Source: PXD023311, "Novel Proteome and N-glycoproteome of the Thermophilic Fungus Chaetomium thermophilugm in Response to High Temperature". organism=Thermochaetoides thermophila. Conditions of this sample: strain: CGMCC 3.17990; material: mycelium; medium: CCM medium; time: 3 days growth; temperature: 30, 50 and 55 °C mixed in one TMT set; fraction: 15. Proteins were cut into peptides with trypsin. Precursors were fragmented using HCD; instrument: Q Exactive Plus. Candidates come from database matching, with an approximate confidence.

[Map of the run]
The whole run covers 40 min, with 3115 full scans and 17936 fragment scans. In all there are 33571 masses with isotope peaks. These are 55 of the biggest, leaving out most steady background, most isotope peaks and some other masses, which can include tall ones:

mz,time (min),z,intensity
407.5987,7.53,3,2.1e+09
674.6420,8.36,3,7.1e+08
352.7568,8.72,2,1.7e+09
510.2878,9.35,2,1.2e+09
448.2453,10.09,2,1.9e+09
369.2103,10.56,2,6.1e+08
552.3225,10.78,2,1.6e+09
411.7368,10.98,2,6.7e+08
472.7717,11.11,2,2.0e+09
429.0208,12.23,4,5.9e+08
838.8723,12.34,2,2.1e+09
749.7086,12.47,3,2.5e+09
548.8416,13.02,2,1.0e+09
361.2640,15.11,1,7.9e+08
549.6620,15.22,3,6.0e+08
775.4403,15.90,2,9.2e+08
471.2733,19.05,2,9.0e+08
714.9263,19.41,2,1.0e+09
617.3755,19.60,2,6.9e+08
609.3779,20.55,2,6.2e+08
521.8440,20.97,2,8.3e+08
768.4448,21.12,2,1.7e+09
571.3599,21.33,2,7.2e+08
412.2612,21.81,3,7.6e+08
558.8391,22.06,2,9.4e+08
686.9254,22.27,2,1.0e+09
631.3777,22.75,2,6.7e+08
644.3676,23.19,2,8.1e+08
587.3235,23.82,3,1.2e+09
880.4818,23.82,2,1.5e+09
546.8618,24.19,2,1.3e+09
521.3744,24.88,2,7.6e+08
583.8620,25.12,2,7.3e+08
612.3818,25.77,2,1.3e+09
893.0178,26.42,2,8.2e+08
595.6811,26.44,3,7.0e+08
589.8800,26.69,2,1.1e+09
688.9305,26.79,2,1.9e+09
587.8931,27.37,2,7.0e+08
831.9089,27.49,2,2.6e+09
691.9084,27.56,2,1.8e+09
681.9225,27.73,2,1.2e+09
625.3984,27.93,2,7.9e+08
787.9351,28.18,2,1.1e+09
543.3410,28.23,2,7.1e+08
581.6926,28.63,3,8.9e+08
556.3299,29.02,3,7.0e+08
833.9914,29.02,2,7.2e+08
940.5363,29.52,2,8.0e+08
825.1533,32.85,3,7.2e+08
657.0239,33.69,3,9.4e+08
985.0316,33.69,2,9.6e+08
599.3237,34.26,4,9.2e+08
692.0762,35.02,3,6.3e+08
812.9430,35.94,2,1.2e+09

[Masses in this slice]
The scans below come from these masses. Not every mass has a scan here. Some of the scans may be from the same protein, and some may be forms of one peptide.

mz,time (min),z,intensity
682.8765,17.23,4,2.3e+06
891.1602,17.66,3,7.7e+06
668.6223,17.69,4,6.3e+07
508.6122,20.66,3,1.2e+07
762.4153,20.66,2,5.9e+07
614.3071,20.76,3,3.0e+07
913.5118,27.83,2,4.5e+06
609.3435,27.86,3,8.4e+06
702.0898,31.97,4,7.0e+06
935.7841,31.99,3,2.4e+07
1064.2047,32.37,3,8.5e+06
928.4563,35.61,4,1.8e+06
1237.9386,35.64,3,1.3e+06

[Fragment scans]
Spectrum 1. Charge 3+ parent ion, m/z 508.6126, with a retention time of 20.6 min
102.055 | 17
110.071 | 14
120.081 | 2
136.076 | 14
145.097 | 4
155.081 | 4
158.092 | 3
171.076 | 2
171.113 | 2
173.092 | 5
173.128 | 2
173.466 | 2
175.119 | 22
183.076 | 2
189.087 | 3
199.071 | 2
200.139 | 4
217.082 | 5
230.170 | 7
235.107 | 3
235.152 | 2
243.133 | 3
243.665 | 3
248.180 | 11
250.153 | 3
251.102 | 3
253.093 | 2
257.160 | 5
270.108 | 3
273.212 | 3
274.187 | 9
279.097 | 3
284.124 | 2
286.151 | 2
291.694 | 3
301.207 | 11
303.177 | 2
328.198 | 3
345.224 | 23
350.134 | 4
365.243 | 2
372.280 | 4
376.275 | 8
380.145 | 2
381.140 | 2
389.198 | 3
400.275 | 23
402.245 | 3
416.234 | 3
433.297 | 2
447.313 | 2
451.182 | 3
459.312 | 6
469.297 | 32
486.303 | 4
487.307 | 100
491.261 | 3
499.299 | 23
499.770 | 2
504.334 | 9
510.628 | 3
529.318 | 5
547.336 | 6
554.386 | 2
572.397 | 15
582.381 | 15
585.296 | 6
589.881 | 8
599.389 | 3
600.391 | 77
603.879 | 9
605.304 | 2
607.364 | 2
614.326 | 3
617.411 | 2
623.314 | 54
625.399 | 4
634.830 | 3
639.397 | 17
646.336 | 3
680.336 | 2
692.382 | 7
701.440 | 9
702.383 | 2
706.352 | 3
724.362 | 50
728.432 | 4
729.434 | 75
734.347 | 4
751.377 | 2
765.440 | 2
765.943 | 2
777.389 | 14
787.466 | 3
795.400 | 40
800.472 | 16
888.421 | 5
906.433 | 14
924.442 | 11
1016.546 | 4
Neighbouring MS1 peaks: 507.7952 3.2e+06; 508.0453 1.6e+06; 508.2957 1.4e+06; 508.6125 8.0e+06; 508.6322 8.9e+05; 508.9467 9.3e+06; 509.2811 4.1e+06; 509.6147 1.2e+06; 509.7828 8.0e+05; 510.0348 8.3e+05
Peak annotations:
487.307  b3
600.391  b4
729.434  b5
623.314  y5
724.362  y6
795.400  y7
469.297  b3-H2O
345.224  y3
400.275  b2
175.119  y1
102.055  imm(E)
800.472  b6
582.381  b4-H2O
572.397  a4
777.389  y7-H2O
136.076  imm(Y)
906.433  y8-H2O
924.442  y8
301.207  b1
701.440  a5
274.187  y2
230.170  whole tag
459.312  a3
173.092  int. AT
217.082  int. TD
257.160  y2-NH3
155.081  int. AT-H2O
350.134  int. DYA
372.280  a2
145.097  int. AT-CO
1016.546  b8
328.198  y3-NH3
251.102  int. DY-CO
235.107  int. YA
451.182  int. ATDY
158.092  y1-NH3
706.352  y6-H2O
491.261  y4-NH3
243.133  int. LE
273.212  a1
279.097  int. DY
389.198  y7-H2O++
189.087  int. TD-CO
380.145  int. TDY
605.304  y5-H2O
171.113  int. AV
199.071  int. TD-H2O
Best hit: (tmt)-AVSLEATDYAVR
Probability correct: 0.99
Protein: Branched-chain-amino-acid aminotransferase (CTHT_0042870, G0SAN1, Chaetomium thermophilum)

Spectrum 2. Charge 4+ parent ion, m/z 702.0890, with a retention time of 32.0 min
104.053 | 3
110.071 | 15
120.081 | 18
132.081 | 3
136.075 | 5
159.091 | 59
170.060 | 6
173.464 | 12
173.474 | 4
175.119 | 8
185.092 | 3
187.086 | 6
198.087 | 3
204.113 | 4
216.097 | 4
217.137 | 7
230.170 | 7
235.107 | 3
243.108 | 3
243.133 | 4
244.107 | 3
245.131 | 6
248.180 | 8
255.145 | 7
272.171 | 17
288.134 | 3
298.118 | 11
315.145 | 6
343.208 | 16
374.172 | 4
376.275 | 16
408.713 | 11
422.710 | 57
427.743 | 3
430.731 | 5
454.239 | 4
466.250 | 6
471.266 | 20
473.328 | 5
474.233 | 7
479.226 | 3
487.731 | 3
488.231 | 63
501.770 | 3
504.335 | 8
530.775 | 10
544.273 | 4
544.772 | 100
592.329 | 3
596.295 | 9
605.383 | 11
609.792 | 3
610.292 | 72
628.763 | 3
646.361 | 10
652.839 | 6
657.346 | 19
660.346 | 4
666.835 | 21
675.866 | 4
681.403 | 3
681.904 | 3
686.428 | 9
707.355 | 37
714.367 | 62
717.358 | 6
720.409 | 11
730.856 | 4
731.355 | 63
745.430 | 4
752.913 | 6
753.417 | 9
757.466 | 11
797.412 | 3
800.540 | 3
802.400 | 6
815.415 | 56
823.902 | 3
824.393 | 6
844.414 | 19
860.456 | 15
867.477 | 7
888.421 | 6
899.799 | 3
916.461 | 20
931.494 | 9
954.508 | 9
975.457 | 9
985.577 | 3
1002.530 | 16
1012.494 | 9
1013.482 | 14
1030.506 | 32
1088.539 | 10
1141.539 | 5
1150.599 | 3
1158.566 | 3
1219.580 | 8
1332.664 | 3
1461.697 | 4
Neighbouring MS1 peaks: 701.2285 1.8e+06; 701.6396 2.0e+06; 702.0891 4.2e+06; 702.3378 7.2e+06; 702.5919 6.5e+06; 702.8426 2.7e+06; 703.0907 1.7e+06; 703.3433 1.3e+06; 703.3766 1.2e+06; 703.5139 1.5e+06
Peak annotations:
544.772  b7++
610.292  b8++
731.355  b10++
488.231  b6++
714.367  y6
159.091  imm(W)
422.710  b5++
815.415  y7
707.355  b4
1030.506  y9
666.835  b9++
471.266  y4
916.461  y8
657.346  y5
844.414  b5
120.081  imm(F)
272.171  y2
343.208  y3
110.071  imm(H)
1013.482  y9-NH3
1088.539  b7
1012.494  y9-H2O
975.457  b6
175.119  y1
1219.580  b8
255.145  y2-NH3
230.170  whole tag
217.137  int. ML-CO
315.145  int. WQ
245.131  int. ML
888.421  b12++
824.393  b11++
1141.539  y10-NH3
243.133  int. IE
374.172  int. MIE
1461.697  b10
454.239  y4-NH3
216.097  int. NT
243.108  int. QN
244.107  int. GW
104.053  imm(M)
1158.566  y10
592.329  b3
1332.664  b9
198.087  int. NT-H2O
479.226  b6-H2O++
Best hit: (tmt)-NFTDHMLMIEWQNTTGWQAPR
Probability correct: 0.99
Protein: Branched-chain-amino-acid aminotransferase (CTHT_0042870, G0SAN1, Chaetomium thermophilum)
Probable co-eluting peptide: (tmt)-VSTEVDAAFSFDTQK(tmt), charge 3, m/z 701.70; its peaks: y1 376.275, y2 504.335, y3 605.383, b4 646.361, y4 720.409, b5 745.430, b6 860.456, y5 867.477, b7 931.494, y6 954.508, b8 1002.530

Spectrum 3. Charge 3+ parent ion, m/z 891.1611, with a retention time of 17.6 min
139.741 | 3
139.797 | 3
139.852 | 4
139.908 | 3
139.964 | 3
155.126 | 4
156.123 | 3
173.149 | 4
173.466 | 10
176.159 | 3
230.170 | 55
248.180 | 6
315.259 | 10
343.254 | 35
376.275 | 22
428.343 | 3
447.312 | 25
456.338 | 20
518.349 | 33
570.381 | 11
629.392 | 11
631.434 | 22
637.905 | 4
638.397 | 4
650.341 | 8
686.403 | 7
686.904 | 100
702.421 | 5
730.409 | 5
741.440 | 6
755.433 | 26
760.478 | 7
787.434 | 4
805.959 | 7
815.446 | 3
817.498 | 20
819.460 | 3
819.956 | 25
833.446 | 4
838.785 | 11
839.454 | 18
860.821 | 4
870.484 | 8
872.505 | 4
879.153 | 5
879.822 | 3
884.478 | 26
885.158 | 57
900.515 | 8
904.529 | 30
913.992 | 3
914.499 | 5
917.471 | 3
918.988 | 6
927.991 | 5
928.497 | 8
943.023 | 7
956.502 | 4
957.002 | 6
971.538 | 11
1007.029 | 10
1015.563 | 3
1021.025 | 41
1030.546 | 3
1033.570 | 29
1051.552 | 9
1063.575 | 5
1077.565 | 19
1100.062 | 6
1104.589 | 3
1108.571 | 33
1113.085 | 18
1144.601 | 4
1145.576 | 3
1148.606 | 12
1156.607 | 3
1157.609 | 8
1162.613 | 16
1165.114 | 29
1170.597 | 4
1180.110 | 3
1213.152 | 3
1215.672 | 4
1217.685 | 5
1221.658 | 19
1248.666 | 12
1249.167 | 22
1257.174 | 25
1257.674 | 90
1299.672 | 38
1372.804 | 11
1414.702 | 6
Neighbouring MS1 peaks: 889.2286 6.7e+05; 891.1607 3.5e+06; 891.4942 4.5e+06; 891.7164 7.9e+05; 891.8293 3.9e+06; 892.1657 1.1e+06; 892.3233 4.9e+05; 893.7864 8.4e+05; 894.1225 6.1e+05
Peak annotations:
686.904  b8++
885.158  p-H2O+++
230.170  whole tag
1021.025  b14++
1299.672  y10
343.254  b1
518.349  y3
1108.571  y16++
904.529  y7
1165.114  y17++
1033.570  y8
755.433  b9++
884.478  b11++
819.956  b10++
447.312  y2
376.275  y1
631.434  y4
817.498  y6
456.338  b2
1077.565  b15++
1113.085  b16++
1162.613  y9
1148.606  b17++
971.538  y14++
570.381  b3
629.392  b7++
1372.804  b8
315.259  a1
1051.552  y15++
900.515  b6
928.497  b12++ isotope
650.341  y10++
943.023  y13++
760.478  y5
1100.062  y16-NH3++
1414.702  y11
957.002  b13++ isotope
918.988  b12-H2O++
927.991  b12++
702.421  a4
730.409  b4
956.502  b13++
787.434  b5
1144.601  y9-H2O
428.343  a2
1015.563  y8-H2O
1156.607  y17-NH3++
Best hit: (tmt)-LINC(cam)GLK(tmt)DHEESGEIAAK(tmt)
Probability correct: 0.99
Protein: Branched-chain-amino-acid aminotransferase (CTHT_0042870, G0SAN1, Chaetomium thermophilum)

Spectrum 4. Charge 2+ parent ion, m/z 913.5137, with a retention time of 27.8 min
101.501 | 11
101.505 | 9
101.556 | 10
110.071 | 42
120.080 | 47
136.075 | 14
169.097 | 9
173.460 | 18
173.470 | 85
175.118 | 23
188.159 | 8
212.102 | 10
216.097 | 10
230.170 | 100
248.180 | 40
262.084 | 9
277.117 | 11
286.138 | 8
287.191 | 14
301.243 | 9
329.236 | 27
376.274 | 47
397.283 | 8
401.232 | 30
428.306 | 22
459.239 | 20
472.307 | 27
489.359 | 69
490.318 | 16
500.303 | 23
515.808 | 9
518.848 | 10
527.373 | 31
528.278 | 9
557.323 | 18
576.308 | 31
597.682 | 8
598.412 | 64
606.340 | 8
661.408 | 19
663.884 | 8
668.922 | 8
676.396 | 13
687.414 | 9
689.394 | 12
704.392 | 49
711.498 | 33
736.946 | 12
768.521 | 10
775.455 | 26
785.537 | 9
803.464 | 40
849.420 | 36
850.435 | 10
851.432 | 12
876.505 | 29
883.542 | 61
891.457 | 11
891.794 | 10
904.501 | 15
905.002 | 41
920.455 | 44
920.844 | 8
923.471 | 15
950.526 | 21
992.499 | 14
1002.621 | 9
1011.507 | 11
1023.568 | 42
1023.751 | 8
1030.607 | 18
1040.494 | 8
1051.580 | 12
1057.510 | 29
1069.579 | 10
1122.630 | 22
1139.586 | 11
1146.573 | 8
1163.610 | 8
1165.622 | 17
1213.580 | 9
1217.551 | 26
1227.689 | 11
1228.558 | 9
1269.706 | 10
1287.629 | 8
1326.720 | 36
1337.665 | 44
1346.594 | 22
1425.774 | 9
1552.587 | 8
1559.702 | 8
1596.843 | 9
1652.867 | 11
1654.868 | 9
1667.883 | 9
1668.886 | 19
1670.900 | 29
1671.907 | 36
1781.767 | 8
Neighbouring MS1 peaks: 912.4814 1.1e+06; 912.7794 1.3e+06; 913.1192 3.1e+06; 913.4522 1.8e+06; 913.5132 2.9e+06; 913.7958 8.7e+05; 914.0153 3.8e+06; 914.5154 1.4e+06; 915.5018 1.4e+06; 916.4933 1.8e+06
Peak annotations:
230.170  whole tag
489.359  y2
704.392  b5
120.080  imm(F)
376.274  y1
1337.665  b11
1023.568  y7
905.002  p-NH3++
803.464  b6
1326.720  y10
401.232  b2
876.505  y6
472.307  a3
775.455  y5
500.303  b3
1122.630  y8
950.526  b7
661.408  y4
557.323  b4
1165.622  b9
904.501  p-H2O++
287.191  b1
676.396  a5
1051.580  b8
1269.706  y9
1425.774  y11
286.138  int. GDL
Best hit: (tmt)-GNVGFVFTNGDLK(tmt)
Probability correct: 0.99
Protein: 60S acidic ribosomal protein P0 (CTHT_0067070, G0SGP3, Chaetomium thermophilum)

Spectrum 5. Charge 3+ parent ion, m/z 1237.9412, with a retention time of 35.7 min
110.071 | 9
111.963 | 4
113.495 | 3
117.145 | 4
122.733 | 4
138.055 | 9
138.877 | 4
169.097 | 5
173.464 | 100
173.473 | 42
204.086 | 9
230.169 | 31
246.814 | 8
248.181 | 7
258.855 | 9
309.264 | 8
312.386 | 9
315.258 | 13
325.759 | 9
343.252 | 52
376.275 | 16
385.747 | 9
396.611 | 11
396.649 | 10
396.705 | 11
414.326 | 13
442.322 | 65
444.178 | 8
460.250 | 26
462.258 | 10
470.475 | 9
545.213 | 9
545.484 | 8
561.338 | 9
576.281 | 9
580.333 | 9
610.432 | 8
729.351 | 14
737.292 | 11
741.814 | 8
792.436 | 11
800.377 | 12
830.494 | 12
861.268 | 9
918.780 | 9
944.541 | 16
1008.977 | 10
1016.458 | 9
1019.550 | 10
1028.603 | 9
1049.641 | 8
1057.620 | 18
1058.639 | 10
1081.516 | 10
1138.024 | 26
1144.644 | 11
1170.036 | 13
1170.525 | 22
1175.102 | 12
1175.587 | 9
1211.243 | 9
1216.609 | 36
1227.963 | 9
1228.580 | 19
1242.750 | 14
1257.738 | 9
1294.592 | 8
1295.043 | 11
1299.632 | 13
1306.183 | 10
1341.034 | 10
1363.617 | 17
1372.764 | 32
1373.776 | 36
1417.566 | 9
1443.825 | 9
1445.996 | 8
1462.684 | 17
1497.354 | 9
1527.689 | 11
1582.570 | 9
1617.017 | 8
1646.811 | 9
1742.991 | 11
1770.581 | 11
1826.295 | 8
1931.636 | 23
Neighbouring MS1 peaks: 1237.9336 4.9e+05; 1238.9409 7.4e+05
Peak annotations:
442.322  b2
343.252  b1
1373.776  b10 isotope
1372.764  b10
230.169  whole tag
1138.024  y17-CH4SO++
1228.580  y8-CH4SO
1057.620  b7
1363.617  y9
1462.684  y10-CH4SO
944.541  b6
376.275  y1
1170.036  y17++
315.258  a1
414.326  a2
830.494  b5
1144.644  b8
1081.516  y7-CH4SO
1257.738  b9
110.071  imm(H)
580.333  y3
Best hit: (tmt)-IVPYQNLSLDPATC(cam)VFHYAFEC(cam)FEGM(ox)K(tmt) at M+1
Probability correct: 0.90
Protein: Branched-chain-amino-acid aminotransferase (CTHT_0042870, G0SAN1, Chaetomium thermophilum)

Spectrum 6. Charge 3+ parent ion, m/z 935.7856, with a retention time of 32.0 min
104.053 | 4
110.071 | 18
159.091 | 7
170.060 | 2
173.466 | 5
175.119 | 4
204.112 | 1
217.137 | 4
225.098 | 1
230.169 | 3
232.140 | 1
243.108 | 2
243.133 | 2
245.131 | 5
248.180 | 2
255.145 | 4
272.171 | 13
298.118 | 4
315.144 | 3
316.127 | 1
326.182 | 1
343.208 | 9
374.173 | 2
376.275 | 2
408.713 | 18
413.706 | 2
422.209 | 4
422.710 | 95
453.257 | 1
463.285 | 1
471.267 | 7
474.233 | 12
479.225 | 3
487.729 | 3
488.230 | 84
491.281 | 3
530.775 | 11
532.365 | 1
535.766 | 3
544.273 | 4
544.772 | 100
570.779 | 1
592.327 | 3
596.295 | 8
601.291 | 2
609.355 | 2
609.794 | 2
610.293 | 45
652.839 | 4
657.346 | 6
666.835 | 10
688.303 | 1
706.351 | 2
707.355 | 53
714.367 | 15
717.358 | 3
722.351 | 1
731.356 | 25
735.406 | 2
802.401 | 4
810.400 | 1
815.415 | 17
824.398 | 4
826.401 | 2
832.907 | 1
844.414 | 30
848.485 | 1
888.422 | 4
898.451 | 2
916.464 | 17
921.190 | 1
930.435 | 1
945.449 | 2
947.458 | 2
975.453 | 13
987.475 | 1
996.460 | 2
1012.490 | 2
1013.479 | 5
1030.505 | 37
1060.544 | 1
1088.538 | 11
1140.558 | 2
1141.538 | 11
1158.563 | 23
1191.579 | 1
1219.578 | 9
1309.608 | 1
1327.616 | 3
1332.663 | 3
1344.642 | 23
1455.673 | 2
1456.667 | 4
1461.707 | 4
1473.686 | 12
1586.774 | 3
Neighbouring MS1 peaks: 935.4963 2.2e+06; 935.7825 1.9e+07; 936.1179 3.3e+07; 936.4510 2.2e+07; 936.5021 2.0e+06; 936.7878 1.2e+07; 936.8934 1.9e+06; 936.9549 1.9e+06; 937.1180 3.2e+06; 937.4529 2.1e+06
The same neutral mass as scan 2, in a different charge state and at about the same time. Shared peaks include that scan's y3, y4, y5, y6, y7, y8, y9 and y10.
Peak annotations:
544.772  b7++
422.710  b5++
488.230  b6++
707.355  b4
610.293  b8++
1030.505  y9
844.414  b5
731.356  b10++
1158.563  y10
1344.642  y11
110.071  imm(H)
815.415  y7
916.464  y8
714.367  y6
272.171  y2
975.453  b6
1473.686  y12
1088.538  b7
1141.538  y10-NH3
666.835  b9++
343.208  y3
1219.578  b8
159.091  imm(W)
471.267  y4
657.346  y5
1013.479  y9-NH3
245.131  int. ML
888.422  b12++
255.145  y2-NH3
104.053  imm(M)
175.119  y1
824.398  b11++
217.137  int. ML-CO
1456.667  y12-NH3
1461.707  b10
298.118  int. EW-H2O
1327.616  y11-NH3
491.281  b2
1332.663  b9
479.225  b6-H2O++
535.766  b7-H2O++
1586.774  y13
315.144  int. WQ
230.169  whole tag
592.327  b3
826.401  b5-H2O
1140.558  y10-H2O
374.173  int. MIE
945.449  b13++
243.133  int. IE
898.451  y8-H2O
1455.673  y12-H2O
947.458  a6
601.291  b8-H2O++
1012.490  y9-H2O
413.706  b5-H2O++
243.108  int. QN
326.182  y3-NH3
453.257  y4-H2O
570.779  y10-H2O++
1191.579  a8
722.351  b10-H2O++
463.285  a2
316.127  int. EW
1060.544  a7
Best hit: (tmt)-NFTDHMLMIEWQNTTGWQAPR
Probability correct: 0.99
Protein: Branched-chain-amino-acid aminotransferase (CTHT_0042870, G0SAN1, Chaetomium thermophilum)

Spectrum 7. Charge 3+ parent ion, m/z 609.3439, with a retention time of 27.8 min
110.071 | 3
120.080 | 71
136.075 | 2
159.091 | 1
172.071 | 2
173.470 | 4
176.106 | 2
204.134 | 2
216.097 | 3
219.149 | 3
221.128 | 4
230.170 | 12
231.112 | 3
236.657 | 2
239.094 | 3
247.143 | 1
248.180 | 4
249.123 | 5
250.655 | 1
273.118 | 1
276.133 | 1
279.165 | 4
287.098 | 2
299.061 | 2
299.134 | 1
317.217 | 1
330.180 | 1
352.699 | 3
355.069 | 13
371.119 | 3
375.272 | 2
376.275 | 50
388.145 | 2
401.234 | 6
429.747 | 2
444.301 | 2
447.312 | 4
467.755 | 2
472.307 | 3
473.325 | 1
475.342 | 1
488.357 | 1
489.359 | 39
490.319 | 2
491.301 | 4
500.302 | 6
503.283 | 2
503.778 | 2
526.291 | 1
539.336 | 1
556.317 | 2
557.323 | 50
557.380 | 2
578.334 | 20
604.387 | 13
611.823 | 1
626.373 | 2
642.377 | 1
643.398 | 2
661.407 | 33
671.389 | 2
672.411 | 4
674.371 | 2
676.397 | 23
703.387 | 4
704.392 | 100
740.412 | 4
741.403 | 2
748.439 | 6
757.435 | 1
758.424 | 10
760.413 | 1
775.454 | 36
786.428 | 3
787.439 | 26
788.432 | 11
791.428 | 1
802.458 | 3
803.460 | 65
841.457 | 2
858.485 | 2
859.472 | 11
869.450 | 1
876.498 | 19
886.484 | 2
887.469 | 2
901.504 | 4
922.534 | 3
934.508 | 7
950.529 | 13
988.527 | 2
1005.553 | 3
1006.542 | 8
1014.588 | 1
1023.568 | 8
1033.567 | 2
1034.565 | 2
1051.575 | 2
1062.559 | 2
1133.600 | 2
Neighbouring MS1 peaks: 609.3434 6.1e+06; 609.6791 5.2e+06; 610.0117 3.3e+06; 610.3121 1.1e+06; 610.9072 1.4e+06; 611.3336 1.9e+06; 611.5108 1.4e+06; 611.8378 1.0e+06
The same neutral mass as scan 4, at another charge and at about the same time. The peaks in common include that scan's b7, b8, y1, y2, y4, y5, y6 and y7.
Peak annotations:
704.392  b5
120.080  imm(F)
803.460  b6
376.275  y1
557.323  b4
489.359  y2
775.454  y5
661.407  y4
676.397  a5
876.498  y6
950.529  b7
604.387  y3
230.170  whole tag
859.472  y6-NH3
758.424  y5-NH3
1006.542  y7-NH3
1023.568  y7
500.302  b3
401.234  b2
249.123  int. FT
221.128  int. FT-CO
472.307  a3
216.097  int. TN
231.112  int. FT-H2O
219.149  int. FV-CO
1005.553  y7-H2O
922.534  a7
786.428  b6-NH3
858.485  y6-H2O
287.098  int. NGD
172.071  int. NG
503.283  y7-H2O++
388.145  int. TNGD
1034.565  b8-H2O isotope
1033.567  b8-H2O
429.747  y6-H2O++
1051.575  b8
503.778  y7-NH3++
643.398  y4-H2O
247.143  int. FV
273.118  int. TNG
757.435  y5-H2O
Best hit: (tmt)-GNVGFVFTNGDLK(tmt)
Probability correct: 0.99
Protein: 60S acidic ribosomal protein P0 (CTHT_0067070, G0SGP3, Chaetomium thermophilum)

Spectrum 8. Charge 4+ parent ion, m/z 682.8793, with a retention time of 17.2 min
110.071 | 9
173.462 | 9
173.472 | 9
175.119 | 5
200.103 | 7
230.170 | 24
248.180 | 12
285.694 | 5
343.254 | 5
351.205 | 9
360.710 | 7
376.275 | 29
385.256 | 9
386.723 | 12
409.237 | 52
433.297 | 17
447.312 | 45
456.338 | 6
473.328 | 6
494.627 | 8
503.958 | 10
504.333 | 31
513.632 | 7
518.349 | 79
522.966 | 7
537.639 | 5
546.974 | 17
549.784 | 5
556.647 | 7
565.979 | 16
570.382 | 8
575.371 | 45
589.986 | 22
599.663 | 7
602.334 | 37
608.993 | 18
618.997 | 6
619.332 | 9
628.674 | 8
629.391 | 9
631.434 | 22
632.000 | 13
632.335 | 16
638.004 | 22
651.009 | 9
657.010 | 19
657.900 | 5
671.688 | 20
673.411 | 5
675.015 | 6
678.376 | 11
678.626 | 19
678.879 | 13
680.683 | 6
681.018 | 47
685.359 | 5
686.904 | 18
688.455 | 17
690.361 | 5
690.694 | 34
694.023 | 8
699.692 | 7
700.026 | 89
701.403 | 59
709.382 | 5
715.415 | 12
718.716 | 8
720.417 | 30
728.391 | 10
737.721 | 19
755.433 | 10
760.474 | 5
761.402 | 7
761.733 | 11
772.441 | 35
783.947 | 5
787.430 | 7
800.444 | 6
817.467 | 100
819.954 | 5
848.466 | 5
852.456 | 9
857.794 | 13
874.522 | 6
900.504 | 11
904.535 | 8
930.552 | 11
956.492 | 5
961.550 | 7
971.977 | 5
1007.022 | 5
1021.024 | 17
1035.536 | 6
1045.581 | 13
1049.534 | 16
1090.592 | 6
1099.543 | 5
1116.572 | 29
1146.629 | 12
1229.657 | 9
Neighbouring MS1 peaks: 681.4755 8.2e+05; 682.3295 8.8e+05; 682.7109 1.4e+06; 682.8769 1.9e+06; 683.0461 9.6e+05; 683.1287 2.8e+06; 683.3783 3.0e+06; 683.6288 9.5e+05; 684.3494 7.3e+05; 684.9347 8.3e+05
Peak annotations:
700.026  b14+++
518.349  y3
447.312  y2
376.275  y1
230.170  whole tag
631.434  y4
638.004  b13+++
589.986  b11+++
678.626  p-NH3++++
737.721  b15+++
686.904  b8++
546.974  b10+++
1049.534  b14++
678.879  p-NH3++++ isotope
761.733  b16+++ isotope
678.376  p-H2O++++
503.958  b9+++
755.433  b9++
619.332  b12+++ isotope
110.071  imm(H)
629.391  b7++
570.382  b3
761.402  b16+++
787.430  b5
961.550  y7
874.522  y6
1090.592  y8
618.997  b12+++
456.338  b2
343.254  b1
819.954  b10++
Best hit: (tmt)-LINC(cam)GLK(tmt)DHEESGE(cam)IAAK(tmt)
Probability correct: 0.45
Also possible: (tmt)-LINC(cam)GLK(tmt)DHEE(cam)SGEIAAK(tmt) [0.15]; (tmt)-LINC(cam)GLK(tmt)DH(cam)EESGEIAAK(tmt) [0.05]
Protein: Branched-chain-amino-acid aminotransferase (CTHT_0042870, G0SAN1, Chaetomium thermophilum), if the peptide is right

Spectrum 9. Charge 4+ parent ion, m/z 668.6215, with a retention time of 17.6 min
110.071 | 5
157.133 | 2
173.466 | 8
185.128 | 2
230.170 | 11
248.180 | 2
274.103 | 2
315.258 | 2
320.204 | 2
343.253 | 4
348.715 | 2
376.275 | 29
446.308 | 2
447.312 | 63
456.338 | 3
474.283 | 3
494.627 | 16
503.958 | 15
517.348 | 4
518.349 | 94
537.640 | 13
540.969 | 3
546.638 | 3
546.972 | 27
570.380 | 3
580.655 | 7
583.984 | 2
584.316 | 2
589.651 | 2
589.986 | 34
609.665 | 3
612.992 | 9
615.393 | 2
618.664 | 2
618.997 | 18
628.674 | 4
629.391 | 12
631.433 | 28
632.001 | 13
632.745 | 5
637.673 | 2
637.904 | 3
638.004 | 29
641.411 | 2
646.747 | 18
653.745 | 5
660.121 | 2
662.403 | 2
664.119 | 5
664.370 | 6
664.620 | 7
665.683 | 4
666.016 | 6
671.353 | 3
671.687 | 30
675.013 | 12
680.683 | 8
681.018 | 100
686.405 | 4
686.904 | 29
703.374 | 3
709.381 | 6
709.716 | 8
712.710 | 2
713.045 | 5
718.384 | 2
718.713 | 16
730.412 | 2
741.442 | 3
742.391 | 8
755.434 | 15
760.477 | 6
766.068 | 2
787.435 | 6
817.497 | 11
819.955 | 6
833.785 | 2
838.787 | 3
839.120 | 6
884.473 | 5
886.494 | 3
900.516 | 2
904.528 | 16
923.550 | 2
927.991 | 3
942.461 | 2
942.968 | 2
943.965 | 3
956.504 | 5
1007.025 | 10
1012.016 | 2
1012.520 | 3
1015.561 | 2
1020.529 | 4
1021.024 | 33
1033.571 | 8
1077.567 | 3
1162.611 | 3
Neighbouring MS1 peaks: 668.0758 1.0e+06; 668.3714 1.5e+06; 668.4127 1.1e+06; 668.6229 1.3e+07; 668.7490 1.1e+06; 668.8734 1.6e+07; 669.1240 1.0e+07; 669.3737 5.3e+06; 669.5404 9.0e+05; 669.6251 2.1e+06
The same neutral mass as scan 3, in a different charge state and at about the same time. Shared peaks include scan 3's y2, y3, y4, y5, y6, y7, y8 and y9.
Peak annotations:
681.018  b14+++
518.349  y3
447.312  y2
589.986  b11+++
1021.024  b14++
686.904  b8++
376.275  y1
638.004  b13+++
631.433  y4
546.972  b10+++
618.997  b12+++
904.528  y7
718.713  b15+++
755.434  b9++
503.958  b9+++
629.391  b7++
817.497  y6
230.170  whole tag
1033.571  y8
742.391  b16+++
664.620  p-NH3++++ isotope
664.370  p-NH3++++
819.955  b10++
760.477  y5
787.435  b5
664.119  p-H2O++++
110.071  imm(H)
956.504  b13++
884.473  b11++
343.253  b1
1012.520  b14-NH3++
570.380  b3
927.991  b12++
456.338  b2
1077.567  b15++
1162.611  y9
274.103  int. ESG
185.128  int. IA
1012.016  b14-H2O++
766.068  b17+++
730.412  b4
1015.561  y8-H2O
157.133  int. IA-CO
900.516  b6
315.258  a1
Best hit: (tmt)-LINC(cam)GLK(tmt)DHEESGEIAAK(tmt)
Probability correct: 0.99
Protein: Branched-chain-amino-acid aminotransferase (CTHT_0042870, G0SAN1, Chaetomium thermophilum)

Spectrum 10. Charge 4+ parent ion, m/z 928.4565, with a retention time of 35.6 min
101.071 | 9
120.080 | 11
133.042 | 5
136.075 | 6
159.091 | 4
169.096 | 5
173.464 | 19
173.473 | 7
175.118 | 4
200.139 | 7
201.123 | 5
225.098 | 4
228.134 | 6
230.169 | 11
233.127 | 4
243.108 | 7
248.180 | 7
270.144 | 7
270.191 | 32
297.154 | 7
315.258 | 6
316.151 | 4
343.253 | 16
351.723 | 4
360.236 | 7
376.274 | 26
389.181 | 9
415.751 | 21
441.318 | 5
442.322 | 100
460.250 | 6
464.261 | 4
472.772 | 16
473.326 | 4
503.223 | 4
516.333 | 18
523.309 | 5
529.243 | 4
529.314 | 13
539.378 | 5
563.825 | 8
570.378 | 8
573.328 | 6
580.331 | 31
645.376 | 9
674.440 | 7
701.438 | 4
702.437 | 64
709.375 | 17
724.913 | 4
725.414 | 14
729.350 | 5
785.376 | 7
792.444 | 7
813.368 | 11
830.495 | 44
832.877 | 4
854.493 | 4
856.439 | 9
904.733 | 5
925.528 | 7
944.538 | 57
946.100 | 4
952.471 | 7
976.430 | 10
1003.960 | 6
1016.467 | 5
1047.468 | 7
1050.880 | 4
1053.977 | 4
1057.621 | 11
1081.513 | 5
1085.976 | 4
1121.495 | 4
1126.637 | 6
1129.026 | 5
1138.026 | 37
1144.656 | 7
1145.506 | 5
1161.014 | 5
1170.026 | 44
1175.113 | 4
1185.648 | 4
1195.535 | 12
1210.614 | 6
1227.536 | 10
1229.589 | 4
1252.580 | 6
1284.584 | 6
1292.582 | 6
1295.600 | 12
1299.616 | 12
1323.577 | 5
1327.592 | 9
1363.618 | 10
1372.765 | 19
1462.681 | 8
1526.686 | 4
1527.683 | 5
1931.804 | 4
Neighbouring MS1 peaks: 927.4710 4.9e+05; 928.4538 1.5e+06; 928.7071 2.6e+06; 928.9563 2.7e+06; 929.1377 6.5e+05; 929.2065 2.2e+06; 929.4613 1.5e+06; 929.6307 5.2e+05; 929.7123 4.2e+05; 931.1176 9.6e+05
Peak annotations:
442.322  b2
702.437  b4
944.538  b6
830.495  b5
1170.026  y17++
1138.026  y17-CH4SO++
580.331  y3
376.274  y1
1372.765  b10
516.333  y3-CH4SO
709.375  y4
343.253  b1
1295.600  y20-CH4SO++
1299.616  y9-CH4SO
1195.535  y18-CH4SO++
230.169  whole tag
120.080  imm(F)
1057.621  b7
1227.536  y18++
1363.618  y9
1327.592  y20++
645.376  y4-CH4SO
101.071  imm(Q)
856.439  y5
389.181  int. PYQ
1462.681  y10-CH4SO
674.440  a4
243.108  int. QN
952.471  y6-CH4SO
270.144  int. PAT
792.444  y5-CH4SO
200.139  int. NL-CO
1144.656  b8
1292.582  y8
1126.637  b8-H2O
136.075  imm(Y)
315.258  a1
228.134  int. NL
201.123  int. LS
1161.014  y17-H2O++
1145.506  y7
1527.683  y10 isotope
169.096  int. PA
1016.467  y6
1081.513  y7-CH4SO
523.309  y2
539.378  b3
133.042  imm(C(cam))
1526.686  y10
1085.976  y15++
503.223  int. PYQN
529.243  int. PATC(cam)V
1121.495  y16++
1053.977  y15-CH4SO++
316.151  int. SLD
Best hit: (tmt)-IVPYQNLSLDPATC(cam)VFHYAFEC(cam)FEGM(ox)K(tmt)
Probability correct: 0.99
Protein: Branched-chain-amino-acid aminotransferase (CTHT_0042870, G0SAN1, Chaetomium thermophilum)

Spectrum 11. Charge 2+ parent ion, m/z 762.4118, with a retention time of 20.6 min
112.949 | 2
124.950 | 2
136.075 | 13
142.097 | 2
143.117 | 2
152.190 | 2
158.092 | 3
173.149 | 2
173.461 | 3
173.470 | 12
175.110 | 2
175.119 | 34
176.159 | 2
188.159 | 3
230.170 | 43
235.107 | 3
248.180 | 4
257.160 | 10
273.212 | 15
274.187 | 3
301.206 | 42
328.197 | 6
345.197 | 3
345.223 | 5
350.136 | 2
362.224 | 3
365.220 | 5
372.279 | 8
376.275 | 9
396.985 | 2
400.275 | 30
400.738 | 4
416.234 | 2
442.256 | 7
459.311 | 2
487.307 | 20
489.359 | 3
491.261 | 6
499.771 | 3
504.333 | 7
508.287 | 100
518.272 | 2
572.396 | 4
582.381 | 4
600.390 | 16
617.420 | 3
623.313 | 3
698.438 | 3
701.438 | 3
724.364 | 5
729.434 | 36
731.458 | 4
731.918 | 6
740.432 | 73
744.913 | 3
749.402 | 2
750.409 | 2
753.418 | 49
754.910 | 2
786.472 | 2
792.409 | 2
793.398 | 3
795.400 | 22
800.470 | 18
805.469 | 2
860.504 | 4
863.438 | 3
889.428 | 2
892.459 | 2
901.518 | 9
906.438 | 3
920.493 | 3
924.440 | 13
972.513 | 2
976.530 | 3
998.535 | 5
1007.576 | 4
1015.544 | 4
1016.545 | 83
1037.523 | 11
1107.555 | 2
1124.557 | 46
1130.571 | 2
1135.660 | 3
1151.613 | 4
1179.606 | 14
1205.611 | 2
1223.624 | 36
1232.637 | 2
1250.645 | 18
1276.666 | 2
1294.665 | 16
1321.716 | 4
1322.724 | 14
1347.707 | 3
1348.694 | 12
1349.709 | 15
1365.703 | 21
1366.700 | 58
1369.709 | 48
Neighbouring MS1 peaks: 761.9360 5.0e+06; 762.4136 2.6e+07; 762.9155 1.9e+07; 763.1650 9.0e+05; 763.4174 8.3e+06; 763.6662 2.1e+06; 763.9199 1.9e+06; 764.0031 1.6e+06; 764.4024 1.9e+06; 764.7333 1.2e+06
Same neutral mass as scan 1, in a different charge state and at about the same time. The peaks in common include scan 1's b8, y1, y2, y3, y5, y6, y7 and y8.
Peak annotations:
508.287  y4
1016.545  b8
1124.557  y10
230.170  whole tag
301.206  b1
1223.624  y11
729.434  b5
175.119  y1
400.275  b2
795.400  y7
487.307  b3
1250.645  b10
800.470  b6
600.390  b4
273.212  a1
1349.709  b11
1179.606  b9
924.440  y8
136.075  imm(Y)
1037.523  y9
257.160  y2-NH3
901.518  b7
372.279  a2
328.197  y3-NH3
491.261  y4-NH3
345.223  y3
998.535  b8-H2O
724.364  y6
572.396  a4
582.381  b4-H2O
1321.716  a11
1151.613  a9
158.092  y1-NH3
623.313  y5
235.107  int. YA
701.438  a5
274.187  y2
350.136  int. DYA
459.311  a3
1205.611  y11-H2O
1232.637  b10-H2O
Best hit: (tmt)-AVSLEATDYAVR
Probability correct: 0.90
Protein: Branched-chain-amino-acid aminotransferase (CTHT_0042870, G0SAN1, Chaetomium thermophilum)

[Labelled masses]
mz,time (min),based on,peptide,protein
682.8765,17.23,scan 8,(tmt)-LINC(cam)GLK(tmt)DHEESGE(cam)IAAK(tmt) (only a guess),"Branched-chain-amino-acid aminotransferase (G0SAN1), if the peptide is right"
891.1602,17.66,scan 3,(tmt)-LINC(cam)GLK(tmt)DHEESGEIAAK(tmt),Branched-chain-amino-acid aminotransferase (G0SAN1)
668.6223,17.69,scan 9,(tmt)-LINC(cam)GLK(tmt)DHEESGEIAAK(tmt),Branched-chain-amino-acid aminotransferase (G0SAN1)
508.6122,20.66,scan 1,(tmt)-AVSLEATDYAVR,Branched-chain-amino-acid aminotransferase (G0SAN1)
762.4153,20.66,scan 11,(tmt)-AVSLEATDYAVR,Branched-chain-amino-acid aminotransferase (G0SAN1)
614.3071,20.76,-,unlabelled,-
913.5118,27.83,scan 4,(tmt)-GNVGFVFTNGDLK(tmt),60S acidic ribosomal protein P0 (G0SGP3)
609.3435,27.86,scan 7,(tmt)-GNVGFVFTNGDLK(tmt),60S acidic ribosomal protein P0 (G0SGP3)
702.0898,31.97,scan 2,(tmt)-NFTDHMLMIEWQNTTGWQAPR,Branched-chain-amino-acid aminotransferase (G0SAN1)
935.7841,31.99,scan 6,(tmt)-NFTDHMLMIEWQNTTGWQAPR,Branched-chain-amino-acid aminotransferase (G0SAN1)
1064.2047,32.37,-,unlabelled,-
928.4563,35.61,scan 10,(tmt)-IVPYQNLSLDPATC(cam)VFHYAFEC(cam)FEGM(ox)K(tmt),Branched-chain-amino-acid aminotransferase (G0SAN1)
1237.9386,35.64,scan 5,(tmt)-IVPYQNLSLDPATC(cam)VFHYAFEC(cam)FEGM(ox)K(tmt) at M+1,Branched-chain-amino-acid aminotransferase (G0SAN1)

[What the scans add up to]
- Scans 1, 2, 3, 5, 6, 9, 10 and 11: 4 peptides of Branched-chain-amino-acid aminotransferase (CTHT_0042870, G0SAN1, Chaetomium thermophilum). These scans cover residues 76-123, 224-235 and 376-393 of its 414 residues. Scan 8 may belong here too.